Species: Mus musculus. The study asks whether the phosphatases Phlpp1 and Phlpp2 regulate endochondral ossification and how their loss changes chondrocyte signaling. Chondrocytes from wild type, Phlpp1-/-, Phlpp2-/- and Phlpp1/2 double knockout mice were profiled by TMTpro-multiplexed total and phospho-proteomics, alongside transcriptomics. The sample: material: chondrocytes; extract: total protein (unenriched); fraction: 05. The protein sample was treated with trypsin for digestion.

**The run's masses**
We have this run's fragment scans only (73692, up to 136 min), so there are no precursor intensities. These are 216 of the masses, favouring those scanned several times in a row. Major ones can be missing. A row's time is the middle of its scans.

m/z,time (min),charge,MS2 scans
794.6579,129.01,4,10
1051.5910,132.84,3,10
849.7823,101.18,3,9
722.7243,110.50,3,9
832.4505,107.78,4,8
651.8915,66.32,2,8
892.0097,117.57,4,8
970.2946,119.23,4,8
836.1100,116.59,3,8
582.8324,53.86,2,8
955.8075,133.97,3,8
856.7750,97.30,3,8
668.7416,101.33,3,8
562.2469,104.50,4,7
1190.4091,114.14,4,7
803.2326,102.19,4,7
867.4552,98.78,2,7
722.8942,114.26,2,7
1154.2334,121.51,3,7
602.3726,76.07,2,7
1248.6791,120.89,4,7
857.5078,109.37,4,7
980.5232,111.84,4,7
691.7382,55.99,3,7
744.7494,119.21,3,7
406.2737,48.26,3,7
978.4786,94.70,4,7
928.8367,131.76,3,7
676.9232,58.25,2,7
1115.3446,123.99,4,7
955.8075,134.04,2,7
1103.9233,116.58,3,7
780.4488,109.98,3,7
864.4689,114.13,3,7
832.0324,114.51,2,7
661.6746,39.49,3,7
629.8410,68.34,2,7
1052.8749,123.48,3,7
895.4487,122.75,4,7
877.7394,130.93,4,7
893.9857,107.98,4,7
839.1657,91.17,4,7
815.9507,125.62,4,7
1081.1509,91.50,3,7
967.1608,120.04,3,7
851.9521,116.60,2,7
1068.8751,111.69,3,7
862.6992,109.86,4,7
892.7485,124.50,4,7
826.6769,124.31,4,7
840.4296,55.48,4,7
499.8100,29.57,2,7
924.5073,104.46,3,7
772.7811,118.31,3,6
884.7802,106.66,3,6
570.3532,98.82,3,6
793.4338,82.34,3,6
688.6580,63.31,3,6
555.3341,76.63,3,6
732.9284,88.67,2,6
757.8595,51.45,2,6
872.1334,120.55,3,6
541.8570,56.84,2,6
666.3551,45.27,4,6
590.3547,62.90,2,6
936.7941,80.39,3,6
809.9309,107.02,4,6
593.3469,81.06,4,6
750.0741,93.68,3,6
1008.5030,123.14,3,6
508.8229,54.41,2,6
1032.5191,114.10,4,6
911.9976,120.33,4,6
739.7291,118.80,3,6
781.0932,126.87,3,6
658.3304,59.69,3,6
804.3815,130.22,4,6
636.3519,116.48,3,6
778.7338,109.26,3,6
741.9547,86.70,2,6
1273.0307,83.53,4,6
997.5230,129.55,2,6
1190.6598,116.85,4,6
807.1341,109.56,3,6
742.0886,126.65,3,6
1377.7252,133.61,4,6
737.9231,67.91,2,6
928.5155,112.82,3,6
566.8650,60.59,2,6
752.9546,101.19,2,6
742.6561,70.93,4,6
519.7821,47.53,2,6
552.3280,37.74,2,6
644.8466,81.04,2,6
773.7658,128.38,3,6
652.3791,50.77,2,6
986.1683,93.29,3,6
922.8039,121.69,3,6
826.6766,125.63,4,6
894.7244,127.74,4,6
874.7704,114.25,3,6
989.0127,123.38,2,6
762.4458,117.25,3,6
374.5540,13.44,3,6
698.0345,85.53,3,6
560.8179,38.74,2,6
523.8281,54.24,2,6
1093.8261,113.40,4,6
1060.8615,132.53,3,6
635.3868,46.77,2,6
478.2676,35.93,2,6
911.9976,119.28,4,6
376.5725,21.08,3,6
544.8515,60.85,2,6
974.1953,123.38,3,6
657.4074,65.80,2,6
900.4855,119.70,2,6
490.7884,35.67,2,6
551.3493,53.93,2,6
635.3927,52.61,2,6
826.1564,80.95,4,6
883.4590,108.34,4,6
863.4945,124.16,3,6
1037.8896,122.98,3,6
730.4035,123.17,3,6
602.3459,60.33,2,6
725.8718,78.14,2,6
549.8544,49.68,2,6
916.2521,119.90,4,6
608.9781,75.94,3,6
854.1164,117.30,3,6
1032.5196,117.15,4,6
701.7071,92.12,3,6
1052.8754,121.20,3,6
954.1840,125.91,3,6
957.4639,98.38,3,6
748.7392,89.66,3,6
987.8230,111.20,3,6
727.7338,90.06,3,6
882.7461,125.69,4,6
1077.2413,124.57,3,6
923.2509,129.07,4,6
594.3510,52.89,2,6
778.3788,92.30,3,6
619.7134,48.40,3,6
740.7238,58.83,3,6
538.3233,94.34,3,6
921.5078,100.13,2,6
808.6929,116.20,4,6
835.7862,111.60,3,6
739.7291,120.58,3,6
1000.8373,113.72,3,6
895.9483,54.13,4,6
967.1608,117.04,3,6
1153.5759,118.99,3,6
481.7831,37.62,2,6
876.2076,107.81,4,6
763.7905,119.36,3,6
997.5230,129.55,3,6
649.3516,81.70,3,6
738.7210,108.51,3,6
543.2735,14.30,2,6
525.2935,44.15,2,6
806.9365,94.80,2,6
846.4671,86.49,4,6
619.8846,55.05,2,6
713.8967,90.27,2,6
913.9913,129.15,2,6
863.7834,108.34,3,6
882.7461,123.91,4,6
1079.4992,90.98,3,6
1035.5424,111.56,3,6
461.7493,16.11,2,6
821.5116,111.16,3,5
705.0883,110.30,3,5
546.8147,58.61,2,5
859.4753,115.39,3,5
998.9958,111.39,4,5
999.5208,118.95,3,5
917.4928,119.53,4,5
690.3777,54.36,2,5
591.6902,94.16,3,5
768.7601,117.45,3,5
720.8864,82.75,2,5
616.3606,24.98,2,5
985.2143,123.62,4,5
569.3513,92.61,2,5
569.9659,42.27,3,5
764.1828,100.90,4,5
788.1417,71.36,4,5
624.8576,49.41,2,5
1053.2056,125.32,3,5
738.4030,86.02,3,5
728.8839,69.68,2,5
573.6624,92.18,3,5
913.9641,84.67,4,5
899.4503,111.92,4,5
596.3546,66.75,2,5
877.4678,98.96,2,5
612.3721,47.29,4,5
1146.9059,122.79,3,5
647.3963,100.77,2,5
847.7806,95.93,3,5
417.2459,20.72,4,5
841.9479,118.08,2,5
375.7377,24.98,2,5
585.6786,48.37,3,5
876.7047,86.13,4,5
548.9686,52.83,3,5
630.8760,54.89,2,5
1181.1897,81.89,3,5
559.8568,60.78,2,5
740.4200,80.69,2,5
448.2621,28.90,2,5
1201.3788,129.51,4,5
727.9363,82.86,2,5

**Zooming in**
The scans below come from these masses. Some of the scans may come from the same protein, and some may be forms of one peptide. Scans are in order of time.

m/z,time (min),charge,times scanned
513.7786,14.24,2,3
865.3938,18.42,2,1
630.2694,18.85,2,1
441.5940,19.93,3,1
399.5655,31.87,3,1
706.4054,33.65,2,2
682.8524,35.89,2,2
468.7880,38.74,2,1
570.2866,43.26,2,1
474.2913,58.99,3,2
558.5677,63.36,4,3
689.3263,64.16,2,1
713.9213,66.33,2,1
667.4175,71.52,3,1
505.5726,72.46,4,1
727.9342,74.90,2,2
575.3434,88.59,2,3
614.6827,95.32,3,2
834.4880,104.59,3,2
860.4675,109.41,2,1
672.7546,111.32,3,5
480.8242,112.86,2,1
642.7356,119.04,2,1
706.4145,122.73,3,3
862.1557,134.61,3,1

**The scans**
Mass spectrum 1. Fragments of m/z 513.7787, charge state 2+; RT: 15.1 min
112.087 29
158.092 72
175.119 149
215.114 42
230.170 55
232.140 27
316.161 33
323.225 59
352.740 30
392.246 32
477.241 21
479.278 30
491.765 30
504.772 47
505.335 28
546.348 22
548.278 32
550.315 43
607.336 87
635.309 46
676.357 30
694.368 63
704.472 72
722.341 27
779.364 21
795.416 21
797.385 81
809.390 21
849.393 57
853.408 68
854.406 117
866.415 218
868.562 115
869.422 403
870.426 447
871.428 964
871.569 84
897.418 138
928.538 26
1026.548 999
Annotated peaks: [(175.119, "y1+ +R"), (232.140, "y2+ +G"), (477.241, "y5+ +GST"), (548.278, "y6+ +A"), (635.309, "y7+ +S"), (392.246, "b1+ +[TMTpro]-S"), (479.278, "b2+ +S"), (550.315, "b3+ +A"), (607.336, "b4+ +G"), (694.368, "b5+ +S"), (795.416, "b6+ +T"), (158.092, "y1-NH3+"), (215.114, "y2-NH3+"), (316.161, "y3-NH3+"), (676.357, "b5-H2O+"), (504.772, "parent-H2O++"), (1026.548, "parent+"), (112.087, "R-NH3 immonium")]
Best match: [TMTpro]-SSAGSTGR
How sure: 99%

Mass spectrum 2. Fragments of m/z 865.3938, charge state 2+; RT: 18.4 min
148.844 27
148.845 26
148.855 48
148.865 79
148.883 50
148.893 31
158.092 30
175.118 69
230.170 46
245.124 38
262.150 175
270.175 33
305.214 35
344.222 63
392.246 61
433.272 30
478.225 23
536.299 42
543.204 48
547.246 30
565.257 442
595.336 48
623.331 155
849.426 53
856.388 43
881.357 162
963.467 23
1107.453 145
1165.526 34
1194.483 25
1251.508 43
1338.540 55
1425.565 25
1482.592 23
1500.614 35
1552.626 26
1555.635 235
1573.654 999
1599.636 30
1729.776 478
Annotated peaks: [(175.118, "y1+ +R"), (262.150, "y2+ +S"), (478.225, "y4+ +SE"), (565.257, "y5+ +S"), (881.357, "y9+"), (1107.453, "y11+ +PE"), (1194.483, "y12+ +S"), (1251.508, "y13+ +G"), (1338.540, "y14+ +S"), (392.246, "b1+ +[TMTpro]-S"), (536.299, "b3+ +SG"), (623.331, "b4+ +S"), (849.426, "b6+ +PE"), (963.467, "b8+ +GG"), (1165.526, "b10+ +SD"), (158.092, "y1-NH3+"), (245.124, "y2-NH3+"), (547.246, "y5-H2O+"), (595.336, "a4+"), (856.388, "parent-H2O++"), (1729.776, "parent+"), (543.204, "int(PEGGSD)"), (305.214, "cleaved tag")]
Best match: [TMTpro]-SSGSPEGGSDSSESR
How sure: 99%

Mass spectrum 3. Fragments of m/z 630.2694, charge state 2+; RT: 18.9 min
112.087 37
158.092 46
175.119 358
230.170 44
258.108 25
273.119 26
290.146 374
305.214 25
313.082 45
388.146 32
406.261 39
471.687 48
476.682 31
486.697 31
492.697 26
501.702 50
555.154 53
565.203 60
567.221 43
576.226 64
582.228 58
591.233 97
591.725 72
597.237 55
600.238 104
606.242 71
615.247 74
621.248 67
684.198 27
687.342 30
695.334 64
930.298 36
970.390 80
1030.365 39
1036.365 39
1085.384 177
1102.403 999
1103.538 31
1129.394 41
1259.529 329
Annotated peaks: [(175.119, "y1+ +R"), (290.146, "y2+ +D"), (565.203, "y4+ +C[Carbamidomethyl]D"), (406.261, "b1+ +[TMTpro]-T"), (695.334, "b3+ +C[Carbamidomethyl]E"), (970.390, "b5+ +C[Carbamidomethyl]D"), (158.092, "y1-NH3+"), (273.119, "y2-NH3+"), (388.146, "y3-NH3+"), (1259.529, "parent+"), (112.087, "R-NH3 immonium"), (305.214, "cleaved tag")]
Best match: [TMTpro]-TC[Carbamidomethyl]EC[Carbamidomethyl]DDR
How sure: 99%

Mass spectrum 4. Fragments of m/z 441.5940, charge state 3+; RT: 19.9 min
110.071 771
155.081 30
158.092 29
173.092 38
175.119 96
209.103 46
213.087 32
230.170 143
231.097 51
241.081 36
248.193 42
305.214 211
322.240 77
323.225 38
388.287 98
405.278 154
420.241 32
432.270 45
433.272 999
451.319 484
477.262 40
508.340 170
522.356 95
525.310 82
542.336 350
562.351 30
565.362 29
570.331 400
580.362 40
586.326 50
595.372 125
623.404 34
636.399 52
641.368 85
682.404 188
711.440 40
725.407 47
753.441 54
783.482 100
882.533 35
Annotated peaks: [(451.319, "y1+ +K[TMTpro]"), (508.340, "y2+ +G"), (595.372, "y3+ +S"), (682.404, "y4+ +S"), (753.441, "y5+ +A"), (433.272, "b1+ +[TMTpro]-Q"), (570.331, "b2+ +H"), (641.368, "b3+ +A"), (405.278, "a1+"), (542.336, "a2+"), (209.103, "int(HA)"), (110.071, "H immonium"), (305.214, "cleaved tag")]
Best match: [TMTpro]-QHASSGK[TMTpro]
How sure: 99%

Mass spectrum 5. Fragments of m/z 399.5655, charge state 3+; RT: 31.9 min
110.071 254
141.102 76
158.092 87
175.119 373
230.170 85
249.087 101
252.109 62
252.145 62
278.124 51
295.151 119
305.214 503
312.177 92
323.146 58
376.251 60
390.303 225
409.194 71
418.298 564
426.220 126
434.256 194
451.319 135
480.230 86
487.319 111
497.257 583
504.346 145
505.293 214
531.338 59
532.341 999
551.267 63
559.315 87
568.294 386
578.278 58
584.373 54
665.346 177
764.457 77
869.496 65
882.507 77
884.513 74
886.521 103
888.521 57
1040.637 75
Annotated peaks: [(175.119, "y1+ +R"), (312.177, "y2+ +H"), (426.220, "y3+ +N"), (497.257, "y4+ +A"), (568.294, "y5+ +A"), (665.346, "y6+ +P"), (418.298, "b1+ +[TMTpro]-L"), (532.341, "b2+ +N"), (158.092, "y1-NH3+"), (295.151, "y2-NH3+"), (409.194, "y3-NH3+"), (480.230, "y4-NH3+"), (551.267, "y5-NH3+"), (390.303, "a1+"), (504.346, "a2+"), (252.109, "int(NH)"), (323.146, "int(ANH)"), (110.071, "H immonium"), (305.214, "cleaved tag")]
Best match: [TMTpro]-LNPAANHR
How sure: 99%

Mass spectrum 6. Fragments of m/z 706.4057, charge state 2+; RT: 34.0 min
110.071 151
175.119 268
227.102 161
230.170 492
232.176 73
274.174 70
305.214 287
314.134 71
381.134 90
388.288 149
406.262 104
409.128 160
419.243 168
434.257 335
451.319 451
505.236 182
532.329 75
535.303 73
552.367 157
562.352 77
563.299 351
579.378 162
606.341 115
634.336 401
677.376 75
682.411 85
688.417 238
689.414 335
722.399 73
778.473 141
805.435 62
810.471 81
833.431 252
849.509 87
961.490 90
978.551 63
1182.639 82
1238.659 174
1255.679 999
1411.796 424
Annotated peaks: [(451.319, "y1+ +K[TMTpro]"), (579.378, "y2+ +Q"), (778.473, "y4+ +AQ"), (849.509, "y5+ +A"), (978.551, "y6+ +E"), (434.257, "b1+ +[TMTpro]-E"), (563.299, "b2+ +E"), (634.336, "b3+ +A"), (833.431, "b5+ +AQ"), (961.490, "b6+ +Q"), (562.352, "y2-NH3+"), (406.262, "a1+"), (535.303, "a2+"), (606.341, "a3+"), (805.435, "a5+"), (1411.796, "parent+"), (305.214, "cleaved tag")]
Best match: [TMTpro]-EEAAQQK[TMTpro]
How sure: 98%

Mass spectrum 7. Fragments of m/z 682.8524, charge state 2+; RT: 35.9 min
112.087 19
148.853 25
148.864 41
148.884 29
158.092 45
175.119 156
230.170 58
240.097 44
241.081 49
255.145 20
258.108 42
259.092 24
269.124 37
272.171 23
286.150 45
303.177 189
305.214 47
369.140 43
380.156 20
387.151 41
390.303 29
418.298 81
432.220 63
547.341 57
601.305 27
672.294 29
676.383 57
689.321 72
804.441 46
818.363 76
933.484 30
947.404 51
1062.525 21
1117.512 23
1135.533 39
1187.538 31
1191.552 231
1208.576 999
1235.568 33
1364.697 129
Annotated peaks: [(175.119, "y1+ +R"), (303.177, "y2+ +Q"), (432.220, "y3+ +E"), (689.321, "y5+ +QE"), (818.363, "y6+ +E"), (947.404, "y7+ +E"), (418.298, "b1+ +[TMTpro]-I"), (547.341, "b2+ +E"), (676.383, "b3+ +E"), (804.441, "b4+ +Q"), (933.484, "b5+ +E"), (1062.525, "b6+ +E"), (158.092, "y1-NH3+"), (286.150, "y2-NH3+"), (672.294, "y5-NH3+"), (390.303, "a1+"), (1364.697, "parent+"), (369.140, "int(EEQ-H2O)"), (387.151, "int(EEQ)"), (112.087, "R-NH3 immonium"), (305.214, "cleaved tag")]
Best match: [TMTpro]-IEEQEEQR
How sure: 99%

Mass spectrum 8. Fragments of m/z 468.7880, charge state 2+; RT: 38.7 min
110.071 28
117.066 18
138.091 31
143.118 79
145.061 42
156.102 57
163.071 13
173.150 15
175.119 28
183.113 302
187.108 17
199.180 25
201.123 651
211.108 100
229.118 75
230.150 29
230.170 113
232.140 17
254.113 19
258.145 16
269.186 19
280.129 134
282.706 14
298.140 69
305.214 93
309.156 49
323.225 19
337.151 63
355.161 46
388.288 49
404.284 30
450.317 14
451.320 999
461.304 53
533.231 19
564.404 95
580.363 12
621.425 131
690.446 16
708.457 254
Annotated peaks: -
Best match: unknown

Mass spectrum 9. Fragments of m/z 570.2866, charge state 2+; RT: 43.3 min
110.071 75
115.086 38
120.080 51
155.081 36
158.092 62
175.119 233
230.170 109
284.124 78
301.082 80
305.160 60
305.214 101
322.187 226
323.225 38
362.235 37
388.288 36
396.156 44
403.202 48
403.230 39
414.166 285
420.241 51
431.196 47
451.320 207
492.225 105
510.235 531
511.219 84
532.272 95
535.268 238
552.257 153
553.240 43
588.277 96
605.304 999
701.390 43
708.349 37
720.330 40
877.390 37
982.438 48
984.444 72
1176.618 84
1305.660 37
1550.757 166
Annotated peaks: [(175.119, "y1+ +R"), (322.187, "y2+ +F"), (605.304, "y5+ +PGE"), (720.330, "y6+ +D"), (420.241, "b1+ +[TMTpro]-D"), (535.268, "b2+ +D"), (158.092, "y1-NH3+"), (305.160, "y2-NH3+"), (588.277, "y5-NH3+"), (155.081, "int(PG)"), (284.124, "int(PGE)"), (120.080, "F immonium"), (305.214, "cleaved tag")]
Best match: [TMTpro]-DDPGEFR
How sure: 95%
Probably co-isolated: [TMTpro]-RAGELTEDEVER, charge 3, m/z 569.97; its peaks: y3+ 403.230, y4+ 532.272, y7+ 877.390, b8+ 1176.618, b9+ 1305.660

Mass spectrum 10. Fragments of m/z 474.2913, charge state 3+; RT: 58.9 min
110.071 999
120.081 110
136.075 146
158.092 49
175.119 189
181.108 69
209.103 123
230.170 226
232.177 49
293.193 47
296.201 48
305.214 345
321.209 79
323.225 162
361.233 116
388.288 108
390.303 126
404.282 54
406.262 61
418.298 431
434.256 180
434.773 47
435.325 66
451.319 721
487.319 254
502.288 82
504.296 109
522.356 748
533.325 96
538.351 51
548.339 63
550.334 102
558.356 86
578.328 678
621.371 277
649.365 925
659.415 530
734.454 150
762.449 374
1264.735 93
Annotated peaks: [(451.319, "y1+ +K[TMTpro]"), (522.356, "y2+ +A"), (659.415, "y3+ +H"), (502.288, "y6++ +C[Carbamidomethyl]AI"), (418.298, "b1+ +[TMTpro]-L"), (578.328, "b2+ +C[Carbamidomethyl]"), (649.365, "b3+ +A"), (762.449, "b4+ +I"), (390.303, "a1+"), (550.334, "a2+"), (621.371, "a3+"), (734.454, "a4+"), (181.108, "int(HA-CO)"), (209.103, "int(HA)"), (110.071, "H immonium"), (305.214, "cleaved tag")]
Best match: [TMTpro]-LC[Carbamidomethyl]AIHAK[TMTpro]
How sure: 99%

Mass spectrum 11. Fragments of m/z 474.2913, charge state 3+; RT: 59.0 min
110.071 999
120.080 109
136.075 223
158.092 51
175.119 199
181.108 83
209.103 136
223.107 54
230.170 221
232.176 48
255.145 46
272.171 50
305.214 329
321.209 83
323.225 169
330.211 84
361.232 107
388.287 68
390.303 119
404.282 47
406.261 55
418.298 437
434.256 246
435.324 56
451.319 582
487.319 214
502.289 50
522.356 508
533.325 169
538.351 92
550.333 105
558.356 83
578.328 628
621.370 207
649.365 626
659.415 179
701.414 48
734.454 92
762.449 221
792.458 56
Same precursor as scan 10 and at about the same time. Recurring here: scan 10's b1+, b2+, b3+, b4+, y1+, y2+, y3+ and y6++.
Annotated peaks: [(451.319, "y1+ +K[TMTpro]"), (522.356, "y2+ +A"), (659.415, "y3+ +H"), (330.211, "y3++"), (502.289, "y6++ +C[Carbamidomethyl]AI"), (418.298, "b1+ +[TMTpro]-L"), (578.328, "b2+ +C[Carbamidomethyl]"), (649.365, "b3+ +A"), (762.449, "b4+ +I"), (390.303, "a1+"), (550.333, "a2+"), (621.370, "a3+"), (734.454, "a4+"), (181.108, "int(HA-CO)"), (209.103, "int(HA)"), (110.071, "H immonium"), (305.214, "cleaved tag")]
Best match: [TMTpro]-LC[Carbamidomethyl]AIHAK[TMTpro]
How sure: 99%

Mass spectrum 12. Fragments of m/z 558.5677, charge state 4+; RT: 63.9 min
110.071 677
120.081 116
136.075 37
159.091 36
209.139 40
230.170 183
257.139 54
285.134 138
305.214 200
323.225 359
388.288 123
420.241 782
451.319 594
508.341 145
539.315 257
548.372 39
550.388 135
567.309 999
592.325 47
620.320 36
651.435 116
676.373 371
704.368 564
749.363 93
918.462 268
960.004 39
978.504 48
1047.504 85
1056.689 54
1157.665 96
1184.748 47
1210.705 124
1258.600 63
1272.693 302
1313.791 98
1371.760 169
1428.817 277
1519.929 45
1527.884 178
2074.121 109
Annotated peaks: [(451.319, "y1+ +K[TMTpro]"), (508.341, "y2+ +G"), (592.325, "b3+ +[TMTpro]-AES"), (1210.705, "b5+ +WK[TMTpro]"), (159.091, "W immonium"), (305.214, "cleaved tag")]
Best match: [TMTpro]-AESWK[TMTpro]PADTEGK[TMTpro]
How sure: 90%

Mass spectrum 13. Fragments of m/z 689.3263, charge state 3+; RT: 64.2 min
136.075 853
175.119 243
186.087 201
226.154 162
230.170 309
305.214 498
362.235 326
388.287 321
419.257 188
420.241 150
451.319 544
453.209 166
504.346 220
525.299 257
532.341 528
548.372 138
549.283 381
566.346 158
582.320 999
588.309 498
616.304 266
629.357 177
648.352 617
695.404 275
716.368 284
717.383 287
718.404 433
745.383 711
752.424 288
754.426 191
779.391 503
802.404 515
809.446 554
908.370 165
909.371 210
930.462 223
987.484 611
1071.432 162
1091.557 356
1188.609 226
Annotated peaks: [(362.235, "b1+ +[TMTpro]-G"), (525.299, "b2+ +Y"), (582.320, "b3+ +G"), (745.383, "b4+ +Y"), (802.404, "b5+ +G"), (930.462, "b6+ +Q"), (987.484, "b7+ +G"), (717.383, "a4+"), (186.087, "int(GAG)"), (136.075, "Y immonium"), (305.214, "cleaved tag")]
Best match: [TMTpro]-GYGYGQGAGTLNM[Oxidation]DRGE
How sure: 60%

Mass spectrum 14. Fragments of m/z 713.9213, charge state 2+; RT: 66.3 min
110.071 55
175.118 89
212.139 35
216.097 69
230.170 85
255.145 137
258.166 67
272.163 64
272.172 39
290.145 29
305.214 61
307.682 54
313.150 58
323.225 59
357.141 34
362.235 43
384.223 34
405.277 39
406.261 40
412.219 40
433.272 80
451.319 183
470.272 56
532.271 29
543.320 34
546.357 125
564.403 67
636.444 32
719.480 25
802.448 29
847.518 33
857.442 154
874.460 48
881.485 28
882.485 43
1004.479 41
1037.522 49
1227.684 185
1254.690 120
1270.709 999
Annotated peaks: [(175.118, "y1+ +R"), (272.172, "y2+ +P"), (470.272, "y4+ +PT"), (881.485, "y8+"), (362.235, "b1+ +[TMTpro]-G"), (433.272, "b2+ +A"), (546.357, "b3+ +L"), (255.145, "y2-NH3+"), (405.277, "a2+"), (305.214, "cleaved tag")]
Best match: [TMTpro]-GALPTNVPTPR
How sure: 99%

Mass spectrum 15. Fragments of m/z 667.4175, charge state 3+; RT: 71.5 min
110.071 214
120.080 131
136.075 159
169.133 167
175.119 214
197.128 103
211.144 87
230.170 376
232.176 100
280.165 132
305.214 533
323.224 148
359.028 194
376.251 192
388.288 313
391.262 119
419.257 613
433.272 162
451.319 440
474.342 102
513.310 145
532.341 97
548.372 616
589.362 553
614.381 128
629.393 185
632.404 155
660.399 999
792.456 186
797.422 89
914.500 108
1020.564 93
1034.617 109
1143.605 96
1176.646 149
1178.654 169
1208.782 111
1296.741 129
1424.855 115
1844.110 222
Annotated peaks: [(451.319, "y1+ +K[TMTpro]"), (548.372, "y2+ +P"), (1208.782, "y5+ +VEK[TMTpro]"), (419.257, "b1+ +[TMTpro]-N"), (629.393, "b3+ +PL"), (792.456, "b4+ +Y"), (1020.564, "b6+ +VE"), (391.262, "a1+"), (1034.617, "int(PLYVEK[TMTpro])"), (136.075, "Y immonium"), (305.214, "cleaved tag")]
Best match: [TMTpro]-NPLYVEK[TMTpro]PK[TMTpro]
How sure: 99%

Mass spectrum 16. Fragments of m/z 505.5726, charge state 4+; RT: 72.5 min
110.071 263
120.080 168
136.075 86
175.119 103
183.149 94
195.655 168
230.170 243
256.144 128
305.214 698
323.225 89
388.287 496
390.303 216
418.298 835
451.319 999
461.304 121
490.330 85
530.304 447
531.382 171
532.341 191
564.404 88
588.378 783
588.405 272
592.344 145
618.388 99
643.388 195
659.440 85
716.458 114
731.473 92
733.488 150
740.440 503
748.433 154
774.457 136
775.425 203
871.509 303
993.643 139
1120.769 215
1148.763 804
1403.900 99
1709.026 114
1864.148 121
Annotated peaks: [(451.319, "y1+ +K[TMTpro]"), (588.378, "y2+ +H"), (774.457, "y3+ +W"), (871.509, "y4+ +P"), (418.298, "b1+ +[TMTpro]-I"), (531.382, "b2+ +I"), (588.405, "b3+ +G"), (659.440, "b4+ +A"), (716.458, "b5+ +G"), (1148.763, "b6+ +K[TMTpro]"), (390.303, "a1+"), (1120.769, "a6+"), (490.330, "int(GK[TMTpro])"), (618.388, "int(GAGK[TMTpro])"), (110.071, "H immonium"), (305.214, "cleaved tag")]
Best match: [TMTpro]-IIGAGK[TMTpro]PWHK[TMTpro]
How sure: 99%

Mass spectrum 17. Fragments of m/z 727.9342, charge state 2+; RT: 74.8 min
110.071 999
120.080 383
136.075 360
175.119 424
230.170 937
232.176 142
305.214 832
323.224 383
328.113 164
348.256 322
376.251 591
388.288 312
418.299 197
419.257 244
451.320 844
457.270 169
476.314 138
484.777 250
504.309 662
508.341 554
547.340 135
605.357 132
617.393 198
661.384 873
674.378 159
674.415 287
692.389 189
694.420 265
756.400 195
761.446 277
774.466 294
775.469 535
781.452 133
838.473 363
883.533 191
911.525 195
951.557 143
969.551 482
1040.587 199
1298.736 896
Annotated peaks: [(451.320, "y1+ +K[TMTpro]"), (508.341, "y2+ +G"), (694.420, "y3+ +W"), (781.452, "y4+ +S"), (838.473, "y5+ +G"), (951.557, "y6+ +L"), (376.251, "b1+ +[TMTpro]-A"), (504.309, "b2+ +Q"), (617.393, "b3+ +L"), (674.415, "b4+ +G"), (761.446, "b5+ +S"), (348.256, "a1+"), (476.314, "a2+"), (305.214, "cleaved tag")]
Best match: [TMTpro]-AQLGSWGK[TMTpro]
How sure: 99%

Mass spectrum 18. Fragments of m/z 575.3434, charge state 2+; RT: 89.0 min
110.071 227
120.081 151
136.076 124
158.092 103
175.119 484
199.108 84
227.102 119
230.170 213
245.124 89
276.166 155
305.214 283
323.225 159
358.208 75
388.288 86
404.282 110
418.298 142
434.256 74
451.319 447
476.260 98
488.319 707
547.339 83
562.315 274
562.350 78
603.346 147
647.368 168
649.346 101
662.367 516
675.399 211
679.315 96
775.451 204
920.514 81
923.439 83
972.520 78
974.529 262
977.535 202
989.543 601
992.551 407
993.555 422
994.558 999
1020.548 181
Annotated peaks: [(175.119, "y1+ +R"), (488.319, "y4+ +ILS"), (603.346, "y5+ +D"), (418.298, "b1+ +[TMTpro]-L"), (547.339, "b2+ +E"), (662.367, "b3+ +D"), (775.451, "b4+ +I"), (158.092, "y1-NH3+"), (245.124, "y2-NH3+"), (358.208, "y3-NH3+"), (305.214, "cleaved tag")]
Best match: [TMTpro]-LEDILSR
How sure: 99%

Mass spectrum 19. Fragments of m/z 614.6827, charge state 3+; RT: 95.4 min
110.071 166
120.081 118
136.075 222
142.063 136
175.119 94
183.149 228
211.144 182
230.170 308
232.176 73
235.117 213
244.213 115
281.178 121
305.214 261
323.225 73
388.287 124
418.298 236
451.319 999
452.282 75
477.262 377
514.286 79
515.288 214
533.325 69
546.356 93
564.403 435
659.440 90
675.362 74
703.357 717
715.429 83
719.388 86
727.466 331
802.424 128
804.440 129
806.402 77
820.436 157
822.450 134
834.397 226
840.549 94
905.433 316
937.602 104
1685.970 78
Annotated peaks: [(451.319, "y1+ +K[TMTpro]"), (564.403, "y2+ +L"), (727.466, "y3+ +Y"), (840.549, "y4+ +L"), (937.602, "y5+ +P"), (477.262, "b2+ +[TMTpro]-GD"), (703.357, "b4+ +PE"), (834.397, "b5+ +M"), (905.433, "b6+ +A"), (675.362, "a4+"), (806.402, "a5+"), (183.149, "int(PL-CO)"), (211.144, "int(PL)"), (136.075, "Y immonium"), (305.214, "cleaved tag")]
Best match: [TMTpro]-GDPEMAPLYLK[TMTpro]
How sure: 99%

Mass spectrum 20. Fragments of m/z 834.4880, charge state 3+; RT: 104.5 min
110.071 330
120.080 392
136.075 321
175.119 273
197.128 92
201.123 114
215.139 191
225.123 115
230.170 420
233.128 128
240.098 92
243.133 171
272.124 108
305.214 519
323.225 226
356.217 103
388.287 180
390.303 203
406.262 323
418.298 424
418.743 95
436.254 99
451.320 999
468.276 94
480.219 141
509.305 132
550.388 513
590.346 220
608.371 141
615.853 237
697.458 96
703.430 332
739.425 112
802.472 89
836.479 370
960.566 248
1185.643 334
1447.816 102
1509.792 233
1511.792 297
Annotated peaks: [(451.320, "y1+ +K[TMTpro]"), (739.425, "y4+ +SNS"), (836.479, "y5+ +P"), (418.743, "y5++"), (615.853, "y9++"), (406.262, "b1+ +[TMTpro]-T"), (590.346, "b3+ +PS"), (703.430, "b4+ +L"), (960.566, "b7+ +ISG"), (305.214, "cleaved tag")]
Best match: [TMTpro]-TPSLISGIPTPPSLPSNSK[TMTpro]
How sure: 90%

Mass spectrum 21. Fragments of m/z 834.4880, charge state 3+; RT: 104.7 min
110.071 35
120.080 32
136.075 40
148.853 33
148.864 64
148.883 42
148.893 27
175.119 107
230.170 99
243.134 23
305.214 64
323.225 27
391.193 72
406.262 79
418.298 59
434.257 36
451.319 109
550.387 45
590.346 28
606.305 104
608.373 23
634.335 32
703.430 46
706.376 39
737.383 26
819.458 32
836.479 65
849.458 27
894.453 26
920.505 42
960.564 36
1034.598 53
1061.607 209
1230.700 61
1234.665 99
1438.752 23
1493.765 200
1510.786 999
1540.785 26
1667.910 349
The same precursor as scan 20 and at about the same time. Shared peaks include that scan's b1+, b3+, b4+, b7+, y1+ and y5+.
Annotated peaks: [(451.319, "y1+ +K[TMTpro]"), (836.479, "y5+"), (1230.700, "y9+"), (406.262, "b1+ +[TMTpro]-T"), (590.346, "b3+ +PS"), (703.430, "b4+ +L"), (960.564, "b7+ +ISG"), (819.458, "y5-NH3+"), (305.214, "cleaved tag")]
Best match: [TMTpro]-TPSLISGIPTPPSLPSNSK[TMTpro]
How sure: 90%

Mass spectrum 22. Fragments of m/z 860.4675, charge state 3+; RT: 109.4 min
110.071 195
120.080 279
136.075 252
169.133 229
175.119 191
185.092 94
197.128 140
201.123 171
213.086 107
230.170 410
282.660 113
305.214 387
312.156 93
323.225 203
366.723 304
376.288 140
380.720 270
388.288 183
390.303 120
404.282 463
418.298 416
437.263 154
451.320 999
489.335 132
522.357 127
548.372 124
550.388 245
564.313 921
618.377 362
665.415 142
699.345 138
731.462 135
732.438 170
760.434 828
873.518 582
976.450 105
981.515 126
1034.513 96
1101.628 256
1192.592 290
Annotated peaks: [(451.320, "y1+ +K[TMTpro]"), (550.388, "y2+ +V"), (665.415, "y3+ +D"), (981.515, "y6+ +SND"), (404.282, "b1+ +[TMTpro]-V"), (564.313, "b2+ +C[Carbamidomethyl]"), (760.434, "b4+ +PV"), (873.518, "b5+ +L"), (1101.628, "b7+ +ID"), (376.288, "a1+"), (732.438, "a4+"), (169.133, "int(PV-CO)"), (185.092, "int(PD-CO)"), (197.128, "int(PV)"), (213.086, "int(PD)"), (305.214, "cleaved tag")]
Best match: [TMTpro]-VC[Carbamidomethyl]PVLIDLTAPDSNDDVK[TMTpro]
How sure: 99%

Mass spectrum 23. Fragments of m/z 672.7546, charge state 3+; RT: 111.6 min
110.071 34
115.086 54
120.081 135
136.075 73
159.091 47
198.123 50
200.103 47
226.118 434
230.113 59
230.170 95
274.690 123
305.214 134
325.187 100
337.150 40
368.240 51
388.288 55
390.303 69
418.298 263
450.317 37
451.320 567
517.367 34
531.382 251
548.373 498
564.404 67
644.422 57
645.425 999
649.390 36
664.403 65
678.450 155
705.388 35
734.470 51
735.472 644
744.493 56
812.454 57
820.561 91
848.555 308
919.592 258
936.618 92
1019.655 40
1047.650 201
Annotated peaks: [(451.320, "y1+ +K[TMTpro]"), (548.373, "y2+ +P"), (274.690, "y2++"), (645.425, "y3+ +P"), (744.493, "y4+ +V"), (418.298, "b1+ +[TMTpro]-L"), (531.382, "b2+ +L"), (678.450, "b3+ +F"), (735.472, "b4+ +G"), (848.555, "b5+ +I"), (919.592, "b6+ +A"), (1047.650, "b7+ +Q"), (390.303, "a1+"), (820.561, "a5+"), (1019.655, "a7+"), (198.123, "int(QP-CO)"), (200.103, "int(AQ)"), (226.118, "int(QP)"), (325.187, "int(PQV)"), (120.081, "F immonium"), (305.214, "cleaved tag")]
Best match: [TMTpro]-LLFGIAQPQVPPK[TMTpro]
How sure: 99%

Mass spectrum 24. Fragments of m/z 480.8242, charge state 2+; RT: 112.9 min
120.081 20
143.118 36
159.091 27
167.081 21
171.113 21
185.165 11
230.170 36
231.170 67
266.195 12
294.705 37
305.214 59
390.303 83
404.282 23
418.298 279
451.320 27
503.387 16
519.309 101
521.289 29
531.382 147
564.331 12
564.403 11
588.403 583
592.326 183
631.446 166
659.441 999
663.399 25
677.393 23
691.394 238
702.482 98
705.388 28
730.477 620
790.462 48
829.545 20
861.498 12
Annotated peaks: [(231.170, "y2+ +VI"), (418.298, "b1+ +[TMTpro]-L"), (531.382, "b2+ +L"), (588.403, "b3+ +G"), (659.441, "b4+ +A"), (730.477, "b5+ +A"), (829.545, "b6+ +V"), (390.303, "a1+"), (503.387, "a2+"), (631.446, "a4+"), (702.482, "a5+"), (143.118, "int(LG-CO)"), (171.113, "int(LG)"), (305.214, "cleaved tag")]
Best match: [TMTpro]-LLGAAVI
How sure: 30%
Competing matches: [TMTpro]-LIGAAVI (prob. 30%); [TMTpro]-LLGAAVL (prob. 30%)

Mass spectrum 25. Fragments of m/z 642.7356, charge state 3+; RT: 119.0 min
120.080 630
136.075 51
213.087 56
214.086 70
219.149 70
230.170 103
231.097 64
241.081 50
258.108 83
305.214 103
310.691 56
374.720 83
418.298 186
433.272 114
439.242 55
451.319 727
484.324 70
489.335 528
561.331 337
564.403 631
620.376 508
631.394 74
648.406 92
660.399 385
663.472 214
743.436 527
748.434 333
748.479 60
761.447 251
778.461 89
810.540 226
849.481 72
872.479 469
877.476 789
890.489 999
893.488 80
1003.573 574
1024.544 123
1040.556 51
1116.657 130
Annotated peaks: [(451.319, "y1+ +K[TMTpro]"), (564.403, "y2+ +L"), (663.472, "y3+ +V"), (810.540, "y4+ +F"), (433.272, "b1+ +[TMTpro]-Q"), (561.331, "b2+ +Q"), (660.399, "b3+ +V"), (761.447, "b4+ +T"), (890.489, "b5+ +E"), (1003.573, "b6+ +I"), (1116.657, "b7+ +I"), (743.436, "b4-H2O+"), (872.479, "b5-H2O+"), (213.087, "int(TE-H2O)"), (231.097, "int(TE)"), (120.080, "F immonium"), (305.214, "cleaved tag")]
Best match: [TMTpro]-QQVTEIIFVLK[TMTpro]
How sure: 99%

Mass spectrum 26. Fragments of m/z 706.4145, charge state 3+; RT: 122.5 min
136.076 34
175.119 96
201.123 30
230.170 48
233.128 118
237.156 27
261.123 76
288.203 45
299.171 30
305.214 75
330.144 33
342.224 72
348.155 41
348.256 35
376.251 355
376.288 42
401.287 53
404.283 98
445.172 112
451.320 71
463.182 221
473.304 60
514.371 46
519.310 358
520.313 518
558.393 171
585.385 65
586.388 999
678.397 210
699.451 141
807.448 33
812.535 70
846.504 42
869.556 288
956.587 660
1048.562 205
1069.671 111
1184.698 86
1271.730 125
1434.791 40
Annotated peaks: [(175.119, "y1+ +R"), (288.203, "y2+ +L"), (401.287, "y3+ +L"), (514.371, "y4+ +L"), (699.451, "y6+ +NA"), (812.535, "y7+ +L"), (869.556, "y8+ +G"), (956.587, "y9+ +S"), (1069.671, "y10+ +I"), (1184.698, "y11+ +D"), (1271.730, "y12+ +S"), (1434.791, "y13+ +Y"), (376.251, "b1+ +[TMTpro]-A"), (473.304, "b2+ +P"), (586.388, "b3+ +L"), (846.504, "b5+ +PY"), (1048.562, "b7+ +SD"), (348.256, "a1+"), (558.393, "a3+"), (201.123, "int(IS)"), (233.128, "int(PY-CO)"), (261.123, "int(PY)"), (299.171, "int(LNA)"), (330.144, "int(PYS-H2O)"), (348.155, "int(PYS)"), (463.182, "int(PYSD)"), (136.076, "Y immonium"), (305.214, "cleaved tag")]
Best match: [TMTpro]-APLPYSDISGLNALLLR
How sure: 99%

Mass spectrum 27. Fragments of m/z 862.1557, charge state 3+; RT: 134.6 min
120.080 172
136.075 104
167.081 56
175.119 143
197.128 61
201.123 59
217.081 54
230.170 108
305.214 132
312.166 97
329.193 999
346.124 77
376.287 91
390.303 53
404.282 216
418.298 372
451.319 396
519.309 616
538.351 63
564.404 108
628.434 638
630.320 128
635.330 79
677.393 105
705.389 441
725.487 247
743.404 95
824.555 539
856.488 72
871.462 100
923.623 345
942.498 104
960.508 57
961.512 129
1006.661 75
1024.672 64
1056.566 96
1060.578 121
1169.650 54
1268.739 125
Annotated peaks: [(175.119, "y1+ +R"), (329.193, "y3+ +PG"), (630.320, "y6+ +SVD"), (743.404, "y7+ +L"), (856.488, "y8+ +L"), (1056.566, "y10+ +EA"), (1169.650, "y11+ +I"), (418.298, "b1+ +[TMTpro]-L"), (628.434, "b3+ +PL"), (725.487, "b4+ +P"), (824.555, "b5+ +V"), (923.623, "b6+ +V"), (1024.672, "b7+ +T"), (1268.739, "b9+ +DE"), (312.166, "y3-NH3+"), (1006.661, "b7-H2O+"), (390.303, "a1+"), (197.128, "int(PV)"), (201.123, "int(VT)"), (217.081, "int(TD)"), (346.124, "int(TDE)"), (120.080, "F immonium"), (305.214, "cleaved tag")]
Best match: [TMTpro]-LPLPVVTDEFIEALLSVDPGR
How sure: 99%

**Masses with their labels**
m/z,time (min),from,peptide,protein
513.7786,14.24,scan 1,[TMTpro]-SSAGSTGR,Hectd1
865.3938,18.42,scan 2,[TMTpro]-SSGSPEGGSDSSESR,Hectd1
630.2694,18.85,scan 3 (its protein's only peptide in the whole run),[TMTpro]-TC[Carbamidomethyl]EC[Carbamidomethyl]DDR,Itgbl1 (rests on one peptide)
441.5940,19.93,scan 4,[TMTpro]-QHASSGK[TMTpro],Mon2
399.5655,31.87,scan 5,[TMTpro]-LNPAANHR,Gde1
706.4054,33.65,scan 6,[TMTpro]-EEAAQQK[TMTpro],Mon2
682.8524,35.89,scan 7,[TMTpro]-IEEQEEQR,Eif4g3
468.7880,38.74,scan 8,unknown,-
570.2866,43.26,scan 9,[TMTpro]-DDPGEFR,Hectd1
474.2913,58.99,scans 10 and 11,[TMTpro]-LC[Carbamidomethyl]AIHAK[TMTpro],H3-3a (or a close relative)
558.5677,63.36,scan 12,[TMTpro]-AESWK[TMTpro]PADTEGK[TMTpro],Eif4g3
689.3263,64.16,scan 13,[TMTpro]-GYGYGQGAGTLNM[Oxidation]DRGE (uncertain),"Csrp2, if the peptide is right"
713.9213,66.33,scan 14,[TMTpro]-GALPTNVPTPR,Cstf2
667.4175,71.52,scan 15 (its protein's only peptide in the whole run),[TMTpro]-NPLYVEK[TMTpro]PK[TMTpro],Mtmr12 (rests on one peptide)
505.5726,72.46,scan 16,[TMTpro]-IIGAGK[TMTpro]PWHK[TMTpro],Csrp2
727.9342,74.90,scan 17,[TMTpro]-AQLGSWGK[TMTpro],Eif4g3
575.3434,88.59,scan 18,[TMTpro]-LEDILSR,Hectd1
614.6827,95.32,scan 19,[TMTpro]-GDPEMAPLYLK[TMTpro],Hectd1
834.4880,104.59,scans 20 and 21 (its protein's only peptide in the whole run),[TMTpro]-TPSLISGIPTPPSLPSNSK[TMTpro],Tbx15 (rests on one peptide)
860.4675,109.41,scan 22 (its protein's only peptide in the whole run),[TMTpro]-VC[Carbamidomethyl]PVLIDLTAPDSNDDVK[TMTpro],Ppp4r1 (rests on one peptide)
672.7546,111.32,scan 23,[TMTpro]-LLFGIAQPQVPPK[TMTpro],Pigs
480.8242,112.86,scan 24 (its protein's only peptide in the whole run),[TMTpro]-LLGAAVI (I or L uncertain),Vsig1 (or a close relative) (rests on one peptide)
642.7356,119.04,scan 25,[TMTpro]-QQVTEIIFVLK[TMTpro],Mon2
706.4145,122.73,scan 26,[TMTpro]-APLPYSDISGLNALLLR,Pigs
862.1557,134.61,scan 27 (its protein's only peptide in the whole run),[TMTpro]-LPLPVVTDEFIEALLSVDPGR,Rictor (rests on one peptide)

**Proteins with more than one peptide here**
- Scans 1, 2, 9, 18 and 19: 5 peptides of E3 ubiquitin-protein ligase HECTD1 (Hectd1, Q69ZR2). These scans cover residues 341-348, 513-523, 708-722, 1119-1125 and 2123-2129 of its 2618 residues.
- Scans 4, 6 and 25: 3 peptides of Protein MON2 homolog (Mon2, Q80TL7). These scans cover residues 991-997, 1477-1483 and 1635-1645 of its 1715 residues.
- Scans 7, 12 and 17: 3 peptides of Eukaryotic translation initiation factor 4 gamma 3 (Eif4g3, Q80XI3). These scans cover residues 605-616, 1000-1007 and 1065-1072 of its 1579 residues.
- Scans 23 and 26: 2 peptides of GPI-anchor transamidase component PIGS (Pigs, Q6PD26). These scans cover residues 44-60 and 395-407 of its 555 residues.